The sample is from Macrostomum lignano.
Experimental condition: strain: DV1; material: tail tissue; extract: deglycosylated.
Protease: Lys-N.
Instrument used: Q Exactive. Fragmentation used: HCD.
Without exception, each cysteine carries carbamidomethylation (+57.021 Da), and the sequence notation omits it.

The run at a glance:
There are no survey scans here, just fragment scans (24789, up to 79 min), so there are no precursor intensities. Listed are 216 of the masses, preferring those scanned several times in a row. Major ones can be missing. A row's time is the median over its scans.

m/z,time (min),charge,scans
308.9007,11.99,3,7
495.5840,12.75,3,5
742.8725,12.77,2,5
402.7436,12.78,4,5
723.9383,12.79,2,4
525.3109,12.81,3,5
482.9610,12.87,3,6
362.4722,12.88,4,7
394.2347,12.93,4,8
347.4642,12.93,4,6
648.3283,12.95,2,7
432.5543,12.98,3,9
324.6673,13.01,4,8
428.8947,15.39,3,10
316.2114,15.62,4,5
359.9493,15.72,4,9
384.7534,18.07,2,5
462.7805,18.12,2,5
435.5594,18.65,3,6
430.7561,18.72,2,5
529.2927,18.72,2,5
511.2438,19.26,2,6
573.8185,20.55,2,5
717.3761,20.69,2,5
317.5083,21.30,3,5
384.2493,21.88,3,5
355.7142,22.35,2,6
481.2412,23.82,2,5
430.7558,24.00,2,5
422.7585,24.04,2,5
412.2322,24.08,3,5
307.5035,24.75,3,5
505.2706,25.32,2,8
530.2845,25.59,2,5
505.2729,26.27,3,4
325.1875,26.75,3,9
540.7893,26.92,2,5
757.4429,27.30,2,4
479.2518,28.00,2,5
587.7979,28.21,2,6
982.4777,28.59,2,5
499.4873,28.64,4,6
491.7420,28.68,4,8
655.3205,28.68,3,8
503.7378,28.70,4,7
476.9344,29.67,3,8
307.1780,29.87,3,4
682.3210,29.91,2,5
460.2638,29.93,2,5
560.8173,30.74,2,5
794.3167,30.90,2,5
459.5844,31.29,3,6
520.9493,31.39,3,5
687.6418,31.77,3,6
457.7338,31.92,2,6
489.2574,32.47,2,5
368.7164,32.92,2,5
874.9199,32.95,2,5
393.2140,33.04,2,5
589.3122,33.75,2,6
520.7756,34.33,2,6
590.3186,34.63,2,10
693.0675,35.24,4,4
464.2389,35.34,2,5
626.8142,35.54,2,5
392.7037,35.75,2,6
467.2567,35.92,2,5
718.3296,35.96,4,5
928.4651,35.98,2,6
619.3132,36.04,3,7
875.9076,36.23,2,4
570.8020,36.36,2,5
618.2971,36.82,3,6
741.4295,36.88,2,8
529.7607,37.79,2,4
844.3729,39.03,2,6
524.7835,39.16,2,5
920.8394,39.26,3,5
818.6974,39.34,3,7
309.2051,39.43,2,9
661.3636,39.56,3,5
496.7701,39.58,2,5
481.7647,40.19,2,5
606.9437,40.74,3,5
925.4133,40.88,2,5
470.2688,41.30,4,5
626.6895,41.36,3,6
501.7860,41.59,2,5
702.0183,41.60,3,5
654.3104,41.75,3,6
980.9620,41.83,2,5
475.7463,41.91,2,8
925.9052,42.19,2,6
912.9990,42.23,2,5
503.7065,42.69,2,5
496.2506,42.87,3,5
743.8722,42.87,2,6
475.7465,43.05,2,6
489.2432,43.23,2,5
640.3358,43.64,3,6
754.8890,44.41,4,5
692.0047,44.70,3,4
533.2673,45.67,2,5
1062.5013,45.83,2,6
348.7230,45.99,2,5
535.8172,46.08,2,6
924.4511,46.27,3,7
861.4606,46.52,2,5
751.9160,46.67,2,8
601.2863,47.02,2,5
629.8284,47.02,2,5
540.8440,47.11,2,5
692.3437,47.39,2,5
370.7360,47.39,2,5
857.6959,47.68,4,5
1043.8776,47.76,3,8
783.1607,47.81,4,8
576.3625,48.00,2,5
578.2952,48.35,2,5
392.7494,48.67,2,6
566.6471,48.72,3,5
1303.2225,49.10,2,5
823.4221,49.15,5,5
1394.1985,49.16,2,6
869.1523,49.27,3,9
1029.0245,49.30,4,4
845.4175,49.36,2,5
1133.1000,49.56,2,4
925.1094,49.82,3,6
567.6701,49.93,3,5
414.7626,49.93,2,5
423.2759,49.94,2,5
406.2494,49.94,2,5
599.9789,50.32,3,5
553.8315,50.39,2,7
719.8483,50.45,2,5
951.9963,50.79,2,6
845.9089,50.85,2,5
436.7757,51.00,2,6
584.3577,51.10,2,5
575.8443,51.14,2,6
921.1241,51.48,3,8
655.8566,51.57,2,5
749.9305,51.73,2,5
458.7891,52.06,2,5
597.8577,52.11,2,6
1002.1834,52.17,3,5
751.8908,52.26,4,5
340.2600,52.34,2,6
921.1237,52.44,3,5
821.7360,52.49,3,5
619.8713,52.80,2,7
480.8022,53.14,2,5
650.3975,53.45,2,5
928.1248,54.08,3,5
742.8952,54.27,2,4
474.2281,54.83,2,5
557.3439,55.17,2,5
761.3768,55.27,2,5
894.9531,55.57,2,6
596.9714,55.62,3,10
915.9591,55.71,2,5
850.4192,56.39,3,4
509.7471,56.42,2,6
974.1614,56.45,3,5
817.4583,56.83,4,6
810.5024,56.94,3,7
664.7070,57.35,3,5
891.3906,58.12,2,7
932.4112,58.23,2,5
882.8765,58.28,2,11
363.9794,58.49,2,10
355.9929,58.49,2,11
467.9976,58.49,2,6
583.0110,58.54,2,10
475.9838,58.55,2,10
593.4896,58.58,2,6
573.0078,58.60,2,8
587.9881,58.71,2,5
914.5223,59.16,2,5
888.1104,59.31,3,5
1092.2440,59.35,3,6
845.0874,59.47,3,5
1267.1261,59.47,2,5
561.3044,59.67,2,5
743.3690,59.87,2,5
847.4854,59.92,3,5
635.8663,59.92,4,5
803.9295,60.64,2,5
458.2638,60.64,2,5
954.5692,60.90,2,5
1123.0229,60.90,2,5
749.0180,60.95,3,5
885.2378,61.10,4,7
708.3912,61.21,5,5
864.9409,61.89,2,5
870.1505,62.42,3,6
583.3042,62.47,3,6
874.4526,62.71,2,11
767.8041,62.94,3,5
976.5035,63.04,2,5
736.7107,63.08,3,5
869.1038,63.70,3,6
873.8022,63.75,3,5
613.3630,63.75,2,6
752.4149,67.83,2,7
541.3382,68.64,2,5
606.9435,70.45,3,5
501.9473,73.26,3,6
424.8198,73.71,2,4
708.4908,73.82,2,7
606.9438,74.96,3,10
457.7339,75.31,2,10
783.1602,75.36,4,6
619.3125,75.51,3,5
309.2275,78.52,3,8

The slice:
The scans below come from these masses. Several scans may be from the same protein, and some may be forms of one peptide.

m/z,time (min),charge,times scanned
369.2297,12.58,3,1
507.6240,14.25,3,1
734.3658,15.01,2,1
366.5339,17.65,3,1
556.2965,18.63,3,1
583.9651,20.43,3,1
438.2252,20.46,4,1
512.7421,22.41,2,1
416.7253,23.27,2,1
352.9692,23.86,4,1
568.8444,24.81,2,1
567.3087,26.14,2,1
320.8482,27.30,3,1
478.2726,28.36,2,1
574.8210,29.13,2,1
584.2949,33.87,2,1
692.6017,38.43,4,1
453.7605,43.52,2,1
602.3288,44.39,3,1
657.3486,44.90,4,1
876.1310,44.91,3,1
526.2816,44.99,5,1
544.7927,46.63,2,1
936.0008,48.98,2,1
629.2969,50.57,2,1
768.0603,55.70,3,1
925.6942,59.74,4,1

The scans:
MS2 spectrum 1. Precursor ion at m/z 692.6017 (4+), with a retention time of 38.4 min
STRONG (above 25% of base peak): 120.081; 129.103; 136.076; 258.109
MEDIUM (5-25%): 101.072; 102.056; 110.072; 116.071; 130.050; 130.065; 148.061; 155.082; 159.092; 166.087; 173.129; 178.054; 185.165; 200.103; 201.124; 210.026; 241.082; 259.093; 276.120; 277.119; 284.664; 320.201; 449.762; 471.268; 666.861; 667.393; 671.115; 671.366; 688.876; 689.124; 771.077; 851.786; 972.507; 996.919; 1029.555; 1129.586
Labelled peaks: 148.061: y1 | 276.120: y2 | 129.103: b2^2 | 449.762: b7^2 | 1029.555: b8 | 972.507: b17^2 | 1129.586: b20^2 | 130.050: y1-18 | 258.109: y2-18 | 259.093: y2-17 | 173.129: int. SL-28 | 200.103: int. AQ | 201.124: int. SL | 101.072: Imm-Q | 102.056: Imm-E | 110.072: Imm-H | 136.076: Imm-Y
Peptide candidates:
* KKHEYVIMESDSLARVGISNYAQE [90%]
Protein: Glycine cleavage system H protein (A0A1I8H0W8)

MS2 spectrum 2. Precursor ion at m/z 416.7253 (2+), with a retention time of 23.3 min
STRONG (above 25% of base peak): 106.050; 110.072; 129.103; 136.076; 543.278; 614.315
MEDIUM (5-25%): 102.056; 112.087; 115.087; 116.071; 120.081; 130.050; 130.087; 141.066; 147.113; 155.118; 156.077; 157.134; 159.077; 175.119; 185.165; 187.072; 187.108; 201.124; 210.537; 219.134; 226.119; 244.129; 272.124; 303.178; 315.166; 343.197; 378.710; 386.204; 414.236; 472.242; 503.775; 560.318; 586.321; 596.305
Labelled peaks: 106.050: y1 | 219.134: y2 | 244.129: b2 | 343.197: b3 | 472.242: b4 | 543.278: b5 | 614.315: b6 | 201.124: y2-18 | 226.119: b2-18 | 596.305: b6-18 | 586.321: a6 | 272.124: int. EAA | 102.056: Imm-E
Peptide candidates:
* KDVEAALS [99%]
Protein: Uncharacterized protein (BOX15_Mlig018145g1, A0A267FBR3)

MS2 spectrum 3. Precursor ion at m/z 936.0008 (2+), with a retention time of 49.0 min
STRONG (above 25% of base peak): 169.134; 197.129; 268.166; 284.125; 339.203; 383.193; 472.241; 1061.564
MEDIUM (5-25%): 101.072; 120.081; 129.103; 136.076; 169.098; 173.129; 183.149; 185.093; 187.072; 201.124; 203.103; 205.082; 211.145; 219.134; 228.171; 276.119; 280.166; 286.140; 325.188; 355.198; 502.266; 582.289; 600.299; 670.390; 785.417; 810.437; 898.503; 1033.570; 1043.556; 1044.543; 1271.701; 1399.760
Labelled peaks: 205.082: y2 | 276.119: y3 | 472.241: y5 | 600.299: y6 | 810.437: y8 | 670.390: b7 | 785.417: b8 | 898.503: b9 | 1061.564: b10 | 1271.701: b12 | 1399.760: b13 | 187.072: y2-18 | 582.289: y6-18 | 1043.556: b10-18 | 1044.543: b10-17 | 1033.570: a10 | 268.166: int. PVA | 286.140: int. VAD | 325.188: int. QPV | 339.203: int. PLQ | 383.193: int. PVAD | 502.266: int. YPLQ | 101.072: Imm-Q | 136.076: Imm-Y
Peptide candidates:
* KLGNGSLDLYPLQPVADA [90%]
Protein: Lactamase_B domain-containing protein (A0A1I8GRP3)

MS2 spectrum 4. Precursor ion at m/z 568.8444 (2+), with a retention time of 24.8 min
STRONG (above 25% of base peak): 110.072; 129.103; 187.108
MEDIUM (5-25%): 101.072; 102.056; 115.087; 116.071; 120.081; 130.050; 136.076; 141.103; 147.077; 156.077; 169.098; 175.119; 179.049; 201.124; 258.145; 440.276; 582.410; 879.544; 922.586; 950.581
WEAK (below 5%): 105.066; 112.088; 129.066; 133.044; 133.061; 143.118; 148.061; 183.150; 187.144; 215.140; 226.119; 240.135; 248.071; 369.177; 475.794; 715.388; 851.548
Labelled peaks: 187.108: y2 | 258.145: y3 | 582.410: b5 | 879.544: b8 | 440.276: b8^2 | 950.581: b9 | 475.794: b9^2 | 169.098: y2-18 | 240.135: y3-18 | 369.177: y4-18 | 851.548: a8 | 922.586: a9 | 102.056: Imm-E | 112.088: Imm-R-17
Peptide candidates:
* KARILPAEAPA [90%]
Protein: Lethal giant larvae homologue 2 domain-containing protein (BOX15_Mlig026266g1, A0A267EUQ4)

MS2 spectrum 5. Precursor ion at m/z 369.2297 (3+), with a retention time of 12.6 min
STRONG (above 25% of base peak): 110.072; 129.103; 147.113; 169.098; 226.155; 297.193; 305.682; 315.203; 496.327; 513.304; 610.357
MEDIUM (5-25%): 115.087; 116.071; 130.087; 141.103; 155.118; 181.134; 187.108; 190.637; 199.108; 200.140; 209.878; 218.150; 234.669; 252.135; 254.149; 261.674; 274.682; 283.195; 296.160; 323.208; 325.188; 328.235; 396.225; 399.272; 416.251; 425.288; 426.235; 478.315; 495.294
Labelled peaks: 147.113: y1 | 218.150: y2 | 315.203: y3 | 416.251: y4 | 513.304: y5 | 610.357: y6 | 305.682: y6^2 | 129.103: b2^2 | 328.235: b3 | 425.288: b4 | 496.327: b5 | 297.193: b6^2 | 130.087: y1-17 | 200.140: y2-18 | 495.294: y5-18 | 478.315: b5-18 | 141.103: int. AP-28 | 169.098: int. AP | 199.108: int. PT | 296.160: int. PPT
Peptide candidates:
* KKAPAPPTPAK [99%]
Protein: Uncharacterized protein (BOX15_Mlig005866g2, A0A267GCL4)

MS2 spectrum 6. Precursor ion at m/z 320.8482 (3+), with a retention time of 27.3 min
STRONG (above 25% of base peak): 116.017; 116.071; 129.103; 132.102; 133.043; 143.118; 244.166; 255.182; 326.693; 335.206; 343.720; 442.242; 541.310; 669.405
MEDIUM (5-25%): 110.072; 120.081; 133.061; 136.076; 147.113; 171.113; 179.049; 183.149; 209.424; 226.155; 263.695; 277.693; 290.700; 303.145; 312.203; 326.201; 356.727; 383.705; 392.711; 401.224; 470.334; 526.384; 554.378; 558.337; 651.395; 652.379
Labelled peaks: 132.102: y1 | 554.378: b5 | 277.693: b5^2 | 669.405: b6 | 335.206: b6^2 | 651.395: b6-18 | 652.379: b6-17 | 326.201: b6-18^2 | 326.693: b6-17^2 | 526.384: a5 | 442.242: int. RGLD | 133.043: Imm-C(cam)
Peptide candidates:
* KVRGLDCL [75%]
* another sequence or form [25%]
Protein: Lactamase_B domain-containing protein (A0A1I8GRP3), if the peptide is right

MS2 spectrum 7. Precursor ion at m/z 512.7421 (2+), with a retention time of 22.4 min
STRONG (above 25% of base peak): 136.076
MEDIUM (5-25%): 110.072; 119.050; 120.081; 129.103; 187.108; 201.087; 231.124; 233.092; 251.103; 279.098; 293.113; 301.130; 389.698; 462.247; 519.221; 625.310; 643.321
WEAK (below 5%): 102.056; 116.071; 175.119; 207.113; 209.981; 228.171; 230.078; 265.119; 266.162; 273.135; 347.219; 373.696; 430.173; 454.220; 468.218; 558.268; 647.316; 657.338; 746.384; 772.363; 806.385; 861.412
Labelled peaks: 519.221: y4 | 647.316: y5 | 746.384: y6 | 373.696: y6^2 | 861.412: y7 | 279.098: b2 | 643.321: b5 | 806.385: b6 | 468.218: b7^2 | 201.087: y2-18 | 625.310: b5-18 | 251.103: a2 | 228.171: int. VK | 265.119: int. YE-28 | 266.162: int. KH | 273.135: int. HY-28 | 293.113: int. YE | 301.130: int. HY | 430.173: int. HYE | 558.268: int. KHYE | 102.056: Imm-E | 110.072: Imm-H | 136.076: Imm-Y
Peptide candidates:
* YDVKHYEA [99%]
Protein: Uncharacterized protein (BOX15_Mlig018145g1, A0A267FBR3)

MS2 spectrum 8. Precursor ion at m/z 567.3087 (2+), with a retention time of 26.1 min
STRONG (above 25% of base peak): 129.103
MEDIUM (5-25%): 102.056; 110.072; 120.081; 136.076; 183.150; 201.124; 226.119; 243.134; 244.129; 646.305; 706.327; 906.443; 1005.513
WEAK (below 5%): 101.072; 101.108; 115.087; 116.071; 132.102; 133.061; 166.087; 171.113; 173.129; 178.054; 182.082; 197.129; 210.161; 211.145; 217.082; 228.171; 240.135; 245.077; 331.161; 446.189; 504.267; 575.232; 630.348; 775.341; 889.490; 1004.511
Labelled peaks: 132.102: y1 | 504.267: y4 | 706.327: y6 | 906.443: y8 | 1005.513: y9 | 228.171: b2 | 630.348: b6 | 243.134: y2-18 | 210.161: b2-18 | 211.145: b2-17 | 101.108: a1 | 102.056: Imm-E
Peptide candidates:
* KVSLSDKDEL [99%]
Protein: Glycine cleavage system H protein (A0A1I8H0W8)

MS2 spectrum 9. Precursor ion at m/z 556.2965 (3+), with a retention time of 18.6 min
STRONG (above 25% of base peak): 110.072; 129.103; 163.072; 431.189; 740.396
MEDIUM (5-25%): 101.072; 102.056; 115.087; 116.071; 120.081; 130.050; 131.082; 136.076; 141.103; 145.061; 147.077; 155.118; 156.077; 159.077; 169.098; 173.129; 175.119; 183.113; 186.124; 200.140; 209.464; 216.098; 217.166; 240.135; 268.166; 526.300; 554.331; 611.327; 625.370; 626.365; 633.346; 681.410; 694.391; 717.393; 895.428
Labelled peaks: 163.072: y2 | 554.331: b6 | 625.370: b7 | 740.396: b8 | 633.346: b14^2 | 717.393: b16^2 | 145.061: y2-18 | 216.098: y3-18 | 240.135: int. AAP | 268.166: int. PVA | 526.300: int. PGKTAA
Peptide candidates:
* KPVASAADPGKTAAPAASG [90%]
Protein: Lactamase_B domain-containing protein (A0A1I8GRP3)

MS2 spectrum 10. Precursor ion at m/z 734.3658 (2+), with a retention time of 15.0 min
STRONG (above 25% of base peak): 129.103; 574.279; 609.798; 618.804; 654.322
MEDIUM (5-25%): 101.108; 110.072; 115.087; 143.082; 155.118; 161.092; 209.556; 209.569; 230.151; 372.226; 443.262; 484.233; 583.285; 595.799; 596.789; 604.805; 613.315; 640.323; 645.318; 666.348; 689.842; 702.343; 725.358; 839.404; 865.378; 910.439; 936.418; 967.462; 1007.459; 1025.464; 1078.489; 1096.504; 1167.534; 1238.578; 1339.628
Labelled peaks: 161.092: y2 | 1025.464: y12 | 1096.504: y13 | 1167.534: y14 | 1238.578: y15 | 1339.628: y16 | 230.151: b2 | 372.226: b4 | 443.262: b5 | 702.343: b8 | 839.404: b9 | 910.439: b10 | 967.462: b11 | 484.233: b11^2 | 583.285: b13^2 | 618.804: b14^2 | 654.322: b15^2 | 689.842: b16^2 | 143.082: y2-18 | 1007.459: y12-18 | 1078.489: y13-18 | 574.279: b13-18^2 | 609.798: b14-18^2 | 645.318: b15-18^2 | 101.108: a1 | 725.358: p-18^2 | 110.072: Imm-H
Peptide candidates:
* KTAAASGDHAGPTAAAA [99%]
Protein: Lactamase_B domain-containing protein (A0A1I8GRP3)

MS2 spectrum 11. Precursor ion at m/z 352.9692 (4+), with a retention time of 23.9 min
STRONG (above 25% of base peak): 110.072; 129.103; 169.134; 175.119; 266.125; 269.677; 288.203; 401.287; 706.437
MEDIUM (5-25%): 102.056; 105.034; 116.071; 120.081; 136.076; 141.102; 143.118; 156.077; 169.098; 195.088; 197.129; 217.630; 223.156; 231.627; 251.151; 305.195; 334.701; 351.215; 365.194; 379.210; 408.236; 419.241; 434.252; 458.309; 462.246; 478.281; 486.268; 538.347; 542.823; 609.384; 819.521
Labelled peaks: 175.119: y1 | 288.203: y2 | 401.287: y3 | 538.347: y4 | 269.677: y4^2 | 609.384: y5 | 305.195: y5^2 | 706.437: y6 | 819.521: y7 | 542.823: y10^2 | 141.102: int. PA-28 | 169.098: int. PA | 169.134: int. PV-28 | 195.088: int. GH | 197.129: int. PV | 223.156: int. HL-28 | 251.151: int. HL | 266.125: int. AGH | 365.194: int. VAGH | 379.210: int. AGHL | 419.241: int. HLPA | 462.246: int. PVAGH | 110.072: Imm-H
Peptide candidates:
* KPVAGHLPAHLIR [99%]
Protein: Uncharacterized protein (BOX15_Mlig018145g1, A0A267FBR3)

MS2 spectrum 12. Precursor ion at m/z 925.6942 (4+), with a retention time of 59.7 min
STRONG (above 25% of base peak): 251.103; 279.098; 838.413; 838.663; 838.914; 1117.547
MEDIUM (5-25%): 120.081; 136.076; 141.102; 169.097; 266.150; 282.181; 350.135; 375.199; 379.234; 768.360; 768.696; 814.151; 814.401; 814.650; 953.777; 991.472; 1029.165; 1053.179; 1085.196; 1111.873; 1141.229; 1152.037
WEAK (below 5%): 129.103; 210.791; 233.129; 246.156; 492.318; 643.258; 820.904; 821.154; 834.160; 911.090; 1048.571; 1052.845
Labelled peaks: 246.156: y2 | 375.199: y3 | 1152.037: y18^2 | 768.360: y18^3 | 911.090: y22^3 | 953.777: y23^3 | 991.472: y24^3 | 1029.165: y25^3 | 1052.845: y26^3 | 1085.196: y27^3 | 1117.547: y28^3 | 838.413: y28^4 | 1141.229: y29^3 | 279.098: b2 | 350.135: b3 | 251.103: a2 | 266.150: int. APP | 282.181: int. PAL | 379.234: int. PPAL | 492.318: int. PPALI | 136.076: Imm-Y | 768.696: y18^3 isotope | 838.663: y28^4 isotope | 838.914: y28^4 2nd isotope | 1053.179: y26^3 isotope
Peptide candidates:
* DYAPPALIQEAIDNCLEARERWEATPWEERA [90%]
Protein: Uncharacterized protein (BOX15_Mlig018145g1, A0A267FBR3)

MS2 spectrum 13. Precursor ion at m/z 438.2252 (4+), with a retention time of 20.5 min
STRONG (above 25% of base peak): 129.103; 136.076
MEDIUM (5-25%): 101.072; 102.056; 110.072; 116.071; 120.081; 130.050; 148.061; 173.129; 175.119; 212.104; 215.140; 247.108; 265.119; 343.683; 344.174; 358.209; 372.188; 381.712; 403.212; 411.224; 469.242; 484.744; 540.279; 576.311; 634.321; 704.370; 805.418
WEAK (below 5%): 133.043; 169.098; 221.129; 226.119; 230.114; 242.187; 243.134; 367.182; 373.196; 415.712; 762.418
Labelled peaks: 175.119: y1 | 576.311: y5 | 704.370: y6 | 805.418: y7 | 403.212: y7^2 | 484.744: y8^2 | 372.188: b3 | 469.242: b4 | 540.279: b5 | 343.683: y6-18^2 | 344.174: y6-17^2 | 226.119: b2-17 | 411.224: int. EPAL | 101.072: Imm-Q | 102.056: Imm-E | 136.076: Imm-Y
Peptide candidates:
* KNEPALEYTQGSKER [99%]
Protein: Uncharacterized protein (BOX15_Mlig018145g1, A0A267FBR3)

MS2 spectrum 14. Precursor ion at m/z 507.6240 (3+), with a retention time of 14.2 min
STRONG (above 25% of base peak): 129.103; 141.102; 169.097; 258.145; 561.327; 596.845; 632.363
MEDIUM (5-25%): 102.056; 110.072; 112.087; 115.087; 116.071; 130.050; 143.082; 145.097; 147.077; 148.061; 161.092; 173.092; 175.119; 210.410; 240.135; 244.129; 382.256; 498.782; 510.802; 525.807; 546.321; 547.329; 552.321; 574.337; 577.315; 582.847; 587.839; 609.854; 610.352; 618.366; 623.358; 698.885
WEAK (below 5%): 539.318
Labelled peaks: 161.092: y2 | 258.145: y3 | 382.256: b3 | 525.807: b10^2 | 561.327: b11^2 | 596.845: b12^2 | 632.363: b13^2 | 143.082: y2-18 | 240.135: y3-18 | 552.321: b11-18^2 | 587.839: b12-18^2 | 623.358: b13-18^2 | 141.102: int. AP-28 | 145.097: int. AT-28 | 169.097: int. AP | 173.092: int. AT | 244.129: int. ATA | 112.087: Imm-R-17
Peptide candidates:
* KPRPKPSSATAAAPAA [90%]
Protein: Lactamase_B domain-containing protein (A0A1I8GRP3)

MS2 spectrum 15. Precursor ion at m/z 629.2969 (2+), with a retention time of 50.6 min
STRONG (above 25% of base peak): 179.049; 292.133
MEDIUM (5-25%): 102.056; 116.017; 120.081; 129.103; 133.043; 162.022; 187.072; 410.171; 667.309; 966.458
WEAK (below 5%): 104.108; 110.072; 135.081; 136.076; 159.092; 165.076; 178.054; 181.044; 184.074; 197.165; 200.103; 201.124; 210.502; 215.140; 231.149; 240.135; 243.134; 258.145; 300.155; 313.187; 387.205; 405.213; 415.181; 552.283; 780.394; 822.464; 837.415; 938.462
Labelled peaks: 179.049: y1 | 292.133: y2 | 258.145: b2 | 405.213: b3 | 552.283: b4 | 667.309: b5 | 780.394: b6 | 837.415: b7 | 966.458: b8 | 240.135: b2-18 | 387.205: b3-18 | 938.462: a8 | 187.072: int. GE | 215.140: int. EL-28 | 243.134: int. EL | 300.155: int. LGE | 410.171: int. FFD | 415.181: int. DLGE | 102.056: Imm-E | 120.081: Imm-F | 133.043: Imm-C(cam)
Peptide candidates:
* KEFFDLGELC [99%]
Protein: Lethal giant larvae homologue 2 domain-containing protein (BOX15_Mlig026266g1, A0A267EUQ4)

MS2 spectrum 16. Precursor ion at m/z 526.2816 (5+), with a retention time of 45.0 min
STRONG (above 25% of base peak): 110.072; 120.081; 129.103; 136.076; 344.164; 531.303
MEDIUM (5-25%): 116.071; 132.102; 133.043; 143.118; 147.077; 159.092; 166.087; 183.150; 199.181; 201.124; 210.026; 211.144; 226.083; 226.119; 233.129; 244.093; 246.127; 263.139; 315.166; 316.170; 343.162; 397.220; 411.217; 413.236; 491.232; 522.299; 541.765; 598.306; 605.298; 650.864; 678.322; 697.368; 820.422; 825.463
Labelled peaks: 147.077: y2 | 541.765: y10^2 | 598.306: y11^2 | 678.322: y12^2 | 820.422: b8 | 531.303: b10^2 | 244.093: y3-18 | 522.299: b10-18^2 | 110.072: Imm-H | 120.081: Imm-F | 133.043: Imm-C(cam)
Peptide candidates:
* KFASDGTIKIPICIGDREIHLDGA isolated at M+1 [90%]
Protein: Uncharacterized protein (BOX15_Mlig018145g1, A0A267FBR3)

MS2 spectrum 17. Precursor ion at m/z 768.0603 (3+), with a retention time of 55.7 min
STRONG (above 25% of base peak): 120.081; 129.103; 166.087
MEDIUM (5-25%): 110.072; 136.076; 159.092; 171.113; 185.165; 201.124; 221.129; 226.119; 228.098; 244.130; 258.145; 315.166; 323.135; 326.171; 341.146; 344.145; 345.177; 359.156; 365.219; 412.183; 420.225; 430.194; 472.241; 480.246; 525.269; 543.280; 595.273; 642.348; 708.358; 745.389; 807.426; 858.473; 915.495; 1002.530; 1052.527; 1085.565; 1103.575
Labelled peaks: 166.087: y1 | 365.219: y3 | 480.246: y4 | 595.273: y5 | 708.358: y6 | 807.426: y7 | 1052.527: y10 | 420.225: b4 | 745.389: b7 | 858.473: b8 | 915.495: b9 | 1002.530: b10 | 1103.575: b11 | 1085.565: b11-18 | 171.113: int. IG | 244.130: int. DK | 258.145: int. IGS | 315.166: int. DKA | 326.171: int. PLD | 344.145: int. IDD | 345.177: int. SSAV | 359.156: int. DDK | 430.194: int. DDKA | 472.241: int. IDDK | 120.081: Imm-F
Peptide candidates:
* KFGSPLDIGSTFSSAVIDDKAF [99%]
Protein: Uncharacterized protein (BOX15_Mlig018145g1, A0A267FBR3)

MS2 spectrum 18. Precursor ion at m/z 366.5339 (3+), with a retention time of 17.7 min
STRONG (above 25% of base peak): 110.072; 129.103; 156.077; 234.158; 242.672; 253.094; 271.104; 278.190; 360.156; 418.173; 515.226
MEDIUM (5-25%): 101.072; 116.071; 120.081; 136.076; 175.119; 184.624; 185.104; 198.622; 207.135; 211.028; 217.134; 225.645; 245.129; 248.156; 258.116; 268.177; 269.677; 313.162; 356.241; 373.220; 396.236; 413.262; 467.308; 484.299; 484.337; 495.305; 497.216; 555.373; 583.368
Labelled peaks: 156.077: y1 | 271.104: y2 | 418.173: y3 | 515.226: y4 | 258.116: y4^2 | 413.262: b3 | 207.135: b3^2 | 583.368: b5 | 253.094: y2-18 | 497.216: y4-18 | 268.177: b2-17 | 396.236: b3-17 | 198.622: b3-17^2 | 495.305: b4-17 | 248.156: b4-17^2 | 555.373: a5 | 217.134: int. PF-28 | 245.129: int. PF | 360.156: int. PFD | 101.072: Imm-Q | 110.072: Imm-H | 120.081: Imm-F
Peptide candidates:
* KRQVAPFDH [99%]
Protein: Uncharacterized protein (BOX15_Mlig018145g1, A0A267FBR3)

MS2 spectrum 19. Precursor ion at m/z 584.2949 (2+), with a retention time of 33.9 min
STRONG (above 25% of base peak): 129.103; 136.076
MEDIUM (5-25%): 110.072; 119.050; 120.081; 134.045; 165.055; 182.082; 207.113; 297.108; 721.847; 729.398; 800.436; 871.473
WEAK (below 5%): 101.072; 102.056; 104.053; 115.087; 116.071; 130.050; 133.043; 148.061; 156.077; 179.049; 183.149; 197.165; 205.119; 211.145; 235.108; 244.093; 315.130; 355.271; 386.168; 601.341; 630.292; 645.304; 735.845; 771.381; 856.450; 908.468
Labelled peaks: 134.045: y1 | 297.108: y2 | 355.271: b3 | 601.341: b5 | 729.398: b6 | 800.436: b7 | 871.473: b8 | 207.113: int. AY-28 | 235.108: int. AY | 244.093: int. DQ | 315.130: int. DQA | 386.168: int. DQAA | 101.072: Imm-Q | 104.053: Imm-M | 136.076: Imm-Y
Peptide candidates:
* KLLMDQAAYD [90%]
Protein: Glycine cleavage system H protein (A0A1I8H0W8)

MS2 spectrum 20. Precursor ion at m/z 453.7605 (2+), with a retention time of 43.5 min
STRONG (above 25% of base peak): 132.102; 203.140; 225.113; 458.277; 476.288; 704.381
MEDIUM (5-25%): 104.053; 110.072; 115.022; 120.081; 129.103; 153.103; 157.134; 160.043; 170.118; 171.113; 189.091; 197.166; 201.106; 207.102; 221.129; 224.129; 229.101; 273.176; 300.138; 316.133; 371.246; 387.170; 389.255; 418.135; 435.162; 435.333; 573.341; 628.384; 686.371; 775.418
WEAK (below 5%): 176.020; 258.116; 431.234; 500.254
Labelled peaks: 132.102: y1 | 203.140: y2 | 431.234: y4 | 389.255: b3 | 476.288: b4 | 573.341: b5 | 704.381: b6 | 775.418: b7 | 500.254: y5-18 | 371.246: b3-18 | 458.277: b4-18 | 686.371: b6-18 | 201.106: int. PM-28 | 229.101: int. PM | 300.138: int. PMA | 316.133: int. SPM | 387.170: int. SPMA | 104.053: Imm-M | 120.081: Imm-F
Peptide candidates:
* KFLSPMAI [99%]
Protein: Uncharacterized protein (BOX15_Mlig018145g1, A0A267FBR3)

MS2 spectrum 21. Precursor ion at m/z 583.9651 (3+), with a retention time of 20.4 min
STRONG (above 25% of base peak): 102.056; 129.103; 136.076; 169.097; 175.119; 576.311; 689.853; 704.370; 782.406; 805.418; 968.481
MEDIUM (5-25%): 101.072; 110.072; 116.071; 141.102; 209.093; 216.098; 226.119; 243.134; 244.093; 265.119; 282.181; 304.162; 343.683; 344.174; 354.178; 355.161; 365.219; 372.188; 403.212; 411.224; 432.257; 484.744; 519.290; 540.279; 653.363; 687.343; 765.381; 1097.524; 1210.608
Same neutral mass as scan 13, in a different charge state and at about the same time. Shared peaks include scan 13's b3, b5, y1, y5, y6, y7, y7^2 and y8^2.
Labelled peaks: 175.119: y1 | 304.162: y2 | 432.257: y3 | 519.290: y4 | 576.311: y5 | 704.370: y6 | 805.418: y7 | 403.212: y7^2 | 968.481: y8 | 484.744: y8^2 | 1097.524: y9 | 1210.608: y10 | 689.853: y12^2 | 372.188: b3 | 540.279: b5 | 653.363: b6 | 782.406: b7 | 687.343: y6-17 | 343.683: y6-18^2 | 344.174: y6-17^2 | 226.119: b2-17 | 354.178: b3-18 | 355.161: b3-17 | 765.381: b7-17 | 141.102: int. PA-28 | 169.097: int. PA | 216.098: int. NE-28 | 243.134: int. LE | 244.093: int. NE | 265.119: int. YT | 282.181: int. PAL | 411.224: int. EPAL | 101.072: Imm-Q | 102.056: Imm-E | 136.076: Imm-Y
Peptide candidates:
* KNEPALEYTQGSKER [99%]
Protein: Uncharacterized protein (BOX15_Mlig018145g1, A0A267FBR3)

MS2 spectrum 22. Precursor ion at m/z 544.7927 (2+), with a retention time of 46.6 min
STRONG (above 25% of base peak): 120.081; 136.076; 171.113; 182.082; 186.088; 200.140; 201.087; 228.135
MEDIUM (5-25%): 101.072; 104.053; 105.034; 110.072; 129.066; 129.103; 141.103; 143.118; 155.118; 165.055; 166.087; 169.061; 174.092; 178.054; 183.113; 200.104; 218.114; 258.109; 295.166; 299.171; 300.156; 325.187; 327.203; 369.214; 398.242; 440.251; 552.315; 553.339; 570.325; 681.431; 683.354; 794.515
Labelled peaks: 218.114: y2 | 228.135: b2 | 327.203: b3 | 398.242: b4 | 570.325: b6 | 200.104: y2-18 | 201.087: y2-17 | 258.109: y3-17 | 552.315: b6-18 | 683.354: b7-18 | 200.140: a2 | 299.171: int. LGQ | 101.072: Imm-Q | 104.053: Imm-M
Peptide candidates:
* NIVAATMLGQA [99%]
Protein: Uncharacterized protein (BOX15_Mlig018145g1, A0A267FBR3)

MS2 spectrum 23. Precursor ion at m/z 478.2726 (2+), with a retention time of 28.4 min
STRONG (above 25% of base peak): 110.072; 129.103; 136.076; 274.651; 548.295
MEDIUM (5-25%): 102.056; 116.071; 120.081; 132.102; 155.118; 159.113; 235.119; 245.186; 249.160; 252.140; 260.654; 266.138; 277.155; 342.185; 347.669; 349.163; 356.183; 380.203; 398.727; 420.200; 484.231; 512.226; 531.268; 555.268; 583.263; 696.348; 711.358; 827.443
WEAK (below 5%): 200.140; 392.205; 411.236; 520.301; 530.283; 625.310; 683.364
Labelled peaks: 132.102: y1 | 245.186: y2 | 827.443: y8 | 200.140: b2 | 411.236: b5 | 548.295: b6 | 274.651: b6^2 | 711.358: b7 | 356.183: b7^2 | 530.283: b6-18 | 531.268: b6-17 | 266.138: b6-17^2 | 347.669: b7-17^2 | 520.301: a6 | 683.364: a7 | 235.119: int. PH | 249.160: int. YL-28 | 277.155: int. YL | 349.163: int. GGPH | 110.072: Imm-H | 136.076: Imm-Y
Peptide candidates:
* KAGGPHYLL [99%]
Protein: Uncharacterized protein (BOX15_Mlig018145g1, A0A267FBR3)

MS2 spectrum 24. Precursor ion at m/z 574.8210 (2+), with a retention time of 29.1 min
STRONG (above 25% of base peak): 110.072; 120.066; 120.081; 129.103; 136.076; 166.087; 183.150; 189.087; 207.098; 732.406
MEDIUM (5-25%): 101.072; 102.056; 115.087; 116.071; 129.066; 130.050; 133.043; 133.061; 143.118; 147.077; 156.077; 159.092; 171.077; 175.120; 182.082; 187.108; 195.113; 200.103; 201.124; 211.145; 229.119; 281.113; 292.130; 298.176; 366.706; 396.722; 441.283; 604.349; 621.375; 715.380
Labelled peaks: 120.066: y1 | 207.098: y2 | 441.283: b4 | 604.349: b5 | 732.406: b6 | 366.706: b6^2 | 102.056: y1-18 | 189.087: y2-18 | 715.380: b6-17 | 298.176: int. PIS | 101.072: Imm-Q | 136.076: Imm-Y
Peptide candidates:
* KLAQYQPIST [99%]
Protein: Uncharacterized protein (BOX15_Mlig018145g1, A0A267FBR3)

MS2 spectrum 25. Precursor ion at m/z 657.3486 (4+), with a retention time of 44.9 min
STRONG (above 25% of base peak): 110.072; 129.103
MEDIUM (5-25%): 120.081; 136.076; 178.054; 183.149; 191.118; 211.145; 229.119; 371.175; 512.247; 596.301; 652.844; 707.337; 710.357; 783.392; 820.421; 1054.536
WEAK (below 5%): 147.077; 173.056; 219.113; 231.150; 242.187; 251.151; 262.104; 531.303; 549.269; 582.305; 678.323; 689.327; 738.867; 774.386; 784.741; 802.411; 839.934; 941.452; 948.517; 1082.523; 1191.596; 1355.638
Labelled peaks: 147.077: y2 | 262.104: y3 | 512.247: y5 | 1082.523: y10 | 1355.638: y12 | 678.323: y12^2 | 783.392: y14^2 | 839.934: y15^2 | 549.269: b5 | 707.337: b7 | 820.421: b8 | 948.517: b9 | 531.303: b10^2 | 774.386: y14-18^2 | 689.327: b7-18 | 802.411: b8-18 | 652.844: p-18^4 | 371.175: int. PIC | 110.072: Imm-H | 120.081: Imm-F
Peptide candidates:
* KFASDGTIKIPICIGDREIHLDGA [90%]
Protein: Uncharacterized protein (BOX15_Mlig018145g1, A0A267FBR3)

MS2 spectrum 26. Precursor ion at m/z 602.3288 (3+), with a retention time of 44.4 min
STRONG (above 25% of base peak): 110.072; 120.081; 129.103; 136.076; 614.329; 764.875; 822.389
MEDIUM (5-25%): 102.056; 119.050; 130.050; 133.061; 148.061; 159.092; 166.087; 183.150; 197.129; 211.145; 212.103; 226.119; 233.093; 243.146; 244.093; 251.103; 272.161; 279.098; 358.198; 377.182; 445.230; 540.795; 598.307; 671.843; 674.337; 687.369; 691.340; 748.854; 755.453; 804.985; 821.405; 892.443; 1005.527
Labelled peaks: 148.061: y1 | 358.198: y3 | 445.230: y4 | 687.369: y6 | 674.337: b6 | 821.405: b7 | 892.443: b8 | 1005.527: b9 | 130.050: y1-18 | 102.056: Imm-E | 120.081: Imm-F
Peptide candidates:
* KSLETDFALINKSPLE [99%]
Protein: Glycine cleavage system H protein (A0A1I8H0W8)

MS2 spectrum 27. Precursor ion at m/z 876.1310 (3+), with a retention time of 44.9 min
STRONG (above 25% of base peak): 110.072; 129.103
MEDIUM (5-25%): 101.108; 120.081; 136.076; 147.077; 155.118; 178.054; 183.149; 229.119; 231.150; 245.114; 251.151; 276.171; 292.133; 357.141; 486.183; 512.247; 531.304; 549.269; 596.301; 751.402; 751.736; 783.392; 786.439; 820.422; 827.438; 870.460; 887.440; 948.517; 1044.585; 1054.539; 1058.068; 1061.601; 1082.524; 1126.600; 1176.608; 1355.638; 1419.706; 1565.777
The same neutral mass as scan 25, in a different charge state and at about the same time. Recurring here: scan 25's b8, b9, b10^2, y2, y5, y10, y12 and y14^2.
Labelled peaks: 147.077: y2 | 512.247: y5 | 1082.524: y10 | 1355.638: y12 | 1565.777: y14 | 783.392: y14^2 | 276.171: b2 | 549.269: b5 | 820.422: b8 | 948.517: b9 | 1061.601: b10 | 531.304: b10^2 | 1058.068: b19^2 | 1126.600: b20^2 | 101.108: a1 | 870.460: p-17^3 | 229.119: int. LD | 251.151: int. IH | 110.072: Imm-H | 120.081: Imm-F
Peptide candidates:
* KFASDGTIKIPICIGDREIHLDGA [90%]
Protein: Uncharacterized protein (BOX15_Mlig018145g1, A0A267FBR3)

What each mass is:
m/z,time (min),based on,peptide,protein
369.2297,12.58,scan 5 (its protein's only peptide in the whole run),KKAPAPPTPAK,Uncharacterized protein (A0A267GCL4) (rests on one peptide)
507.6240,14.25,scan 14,KPRPKPSSATAAAPAA,Lactamase_B domain-containing protein (A0A1I8GRP3)
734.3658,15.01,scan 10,KTAAASGDHAGPTAAAA,Lactamase_B domain-containing protein (A0A1I8GRP3)
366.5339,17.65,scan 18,KRQVAPFDH,Uncharacterized protein (A0A267FBR3)
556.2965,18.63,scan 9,KPVASAADPGKTAAPAASG,Lactamase_B domain-containing protein (A0A1I8GRP3)
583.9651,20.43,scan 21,KNEPALEYTQGSKER,Uncharacterized protein (A0A267FBR3)
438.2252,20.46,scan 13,KNEPALEYTQGSKER,Uncharacterized protein (A0A267FBR3)
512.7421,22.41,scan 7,YDVKHYEA,Uncharacterized protein (A0A267FBR3)
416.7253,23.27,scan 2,KDVEAALS,Uncharacterized protein (A0A267FBR3)
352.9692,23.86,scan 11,KPVAGHLPAHLIR,Uncharacterized protein (A0A267FBR3)
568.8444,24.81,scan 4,KARILPAEAPA,Lethal giant larvae homologue 2 domain-containing protein (A0A267EUQ4)
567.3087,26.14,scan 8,KVSLSDKDEL,Glycine cleavage system H protein (A0A1I8H0W8)
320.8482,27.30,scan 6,KVRGLDCL (uncertain),"Lactamase_B domain-containing protein (A0A1I8GRP3), if the peptide is right"
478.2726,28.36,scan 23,KAGGPHYLL,Uncharacterized protein (A0A267FBR3)
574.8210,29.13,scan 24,KLAQYQPIST,Uncharacterized protein (A0A267FBR3)
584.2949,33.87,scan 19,KLLMDQAAYD,Glycine cleavage system H protein (A0A1I8H0W8)
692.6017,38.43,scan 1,KKHEYVIMESDSLARVGISNYAQE,Glycine cleavage system H protein (A0A1I8H0W8)
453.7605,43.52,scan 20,KFLSPMAI,Uncharacterized protein (A0A267FBR3)
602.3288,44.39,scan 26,KSLETDFALINKSPLE,Glycine cleavage system H protein (A0A1I8H0W8)
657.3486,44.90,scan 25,KFASDGTIKIPICIGDREIHLDGA,Uncharacterized protein (A0A267FBR3)
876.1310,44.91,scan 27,KFASDGTIKIPICIGDREIHLDGA,Uncharacterized protein (A0A267FBR3)
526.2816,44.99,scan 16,KFASDGTIKIPICIGDREIHLDGA isolated at M+1,Uncharacterized protein (A0A267FBR3)
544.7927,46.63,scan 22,NIVAATMLGQA,Uncharacterized protein (A0A267FBR3)
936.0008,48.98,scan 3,KLGNGSLDLYPLQPVADA,Lactamase_B domain-containing protein (A0A1I8GRP3)
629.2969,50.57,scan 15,KEFFDLGELC,Lethal giant larvae homologue 2 domain-containing protein (A0A267EUQ4)
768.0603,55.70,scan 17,KFGSPLDIGSTFSSAVIDDKAF,Uncharacterized protein (A0A267FBR3)
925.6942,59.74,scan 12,DYAPPALIQEAIDNCLEARERWEATPWEERA,Uncharacterized protein (A0A267FBR3)

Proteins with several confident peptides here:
- Scans 1, 8, 19 and 26: 4 peptides of Glycine cleavage system H protein (A0A1I8H0W8). These scans cover residues 52-75, 123-138 and 144-163 of its 177 residues.
- Scans 2, 7, 11, 12, 13, 16, 17, 18, 20, 21, 22, 23, 24, 25 and 27: 12 peptides of Uncharacterized protein (BOX15_Mlig018145g1, A0A267FBR3). These scans cover residues 33-96, 104-134, 151-161, 188-197, 385-406, 542-558 and 563-575 of its 575 residues.
- Scans 3, 9, 10 and 14: 4 peptides of Lactamase_B domain-containing protein (A0A1I8GRP3). These scans cover residues 374-391, 498-530 and 542-560 of its 887 residues. Scan 6 may belong here too.
- Scans 4 and 15: 2 peptides of Lethal giant larvae homologue 2 domain-containing protein (BOX15_Mlig026266g1, A0A267EUQ4). These scans cover residues 34-43 and 997-1007 of its 1276 residues.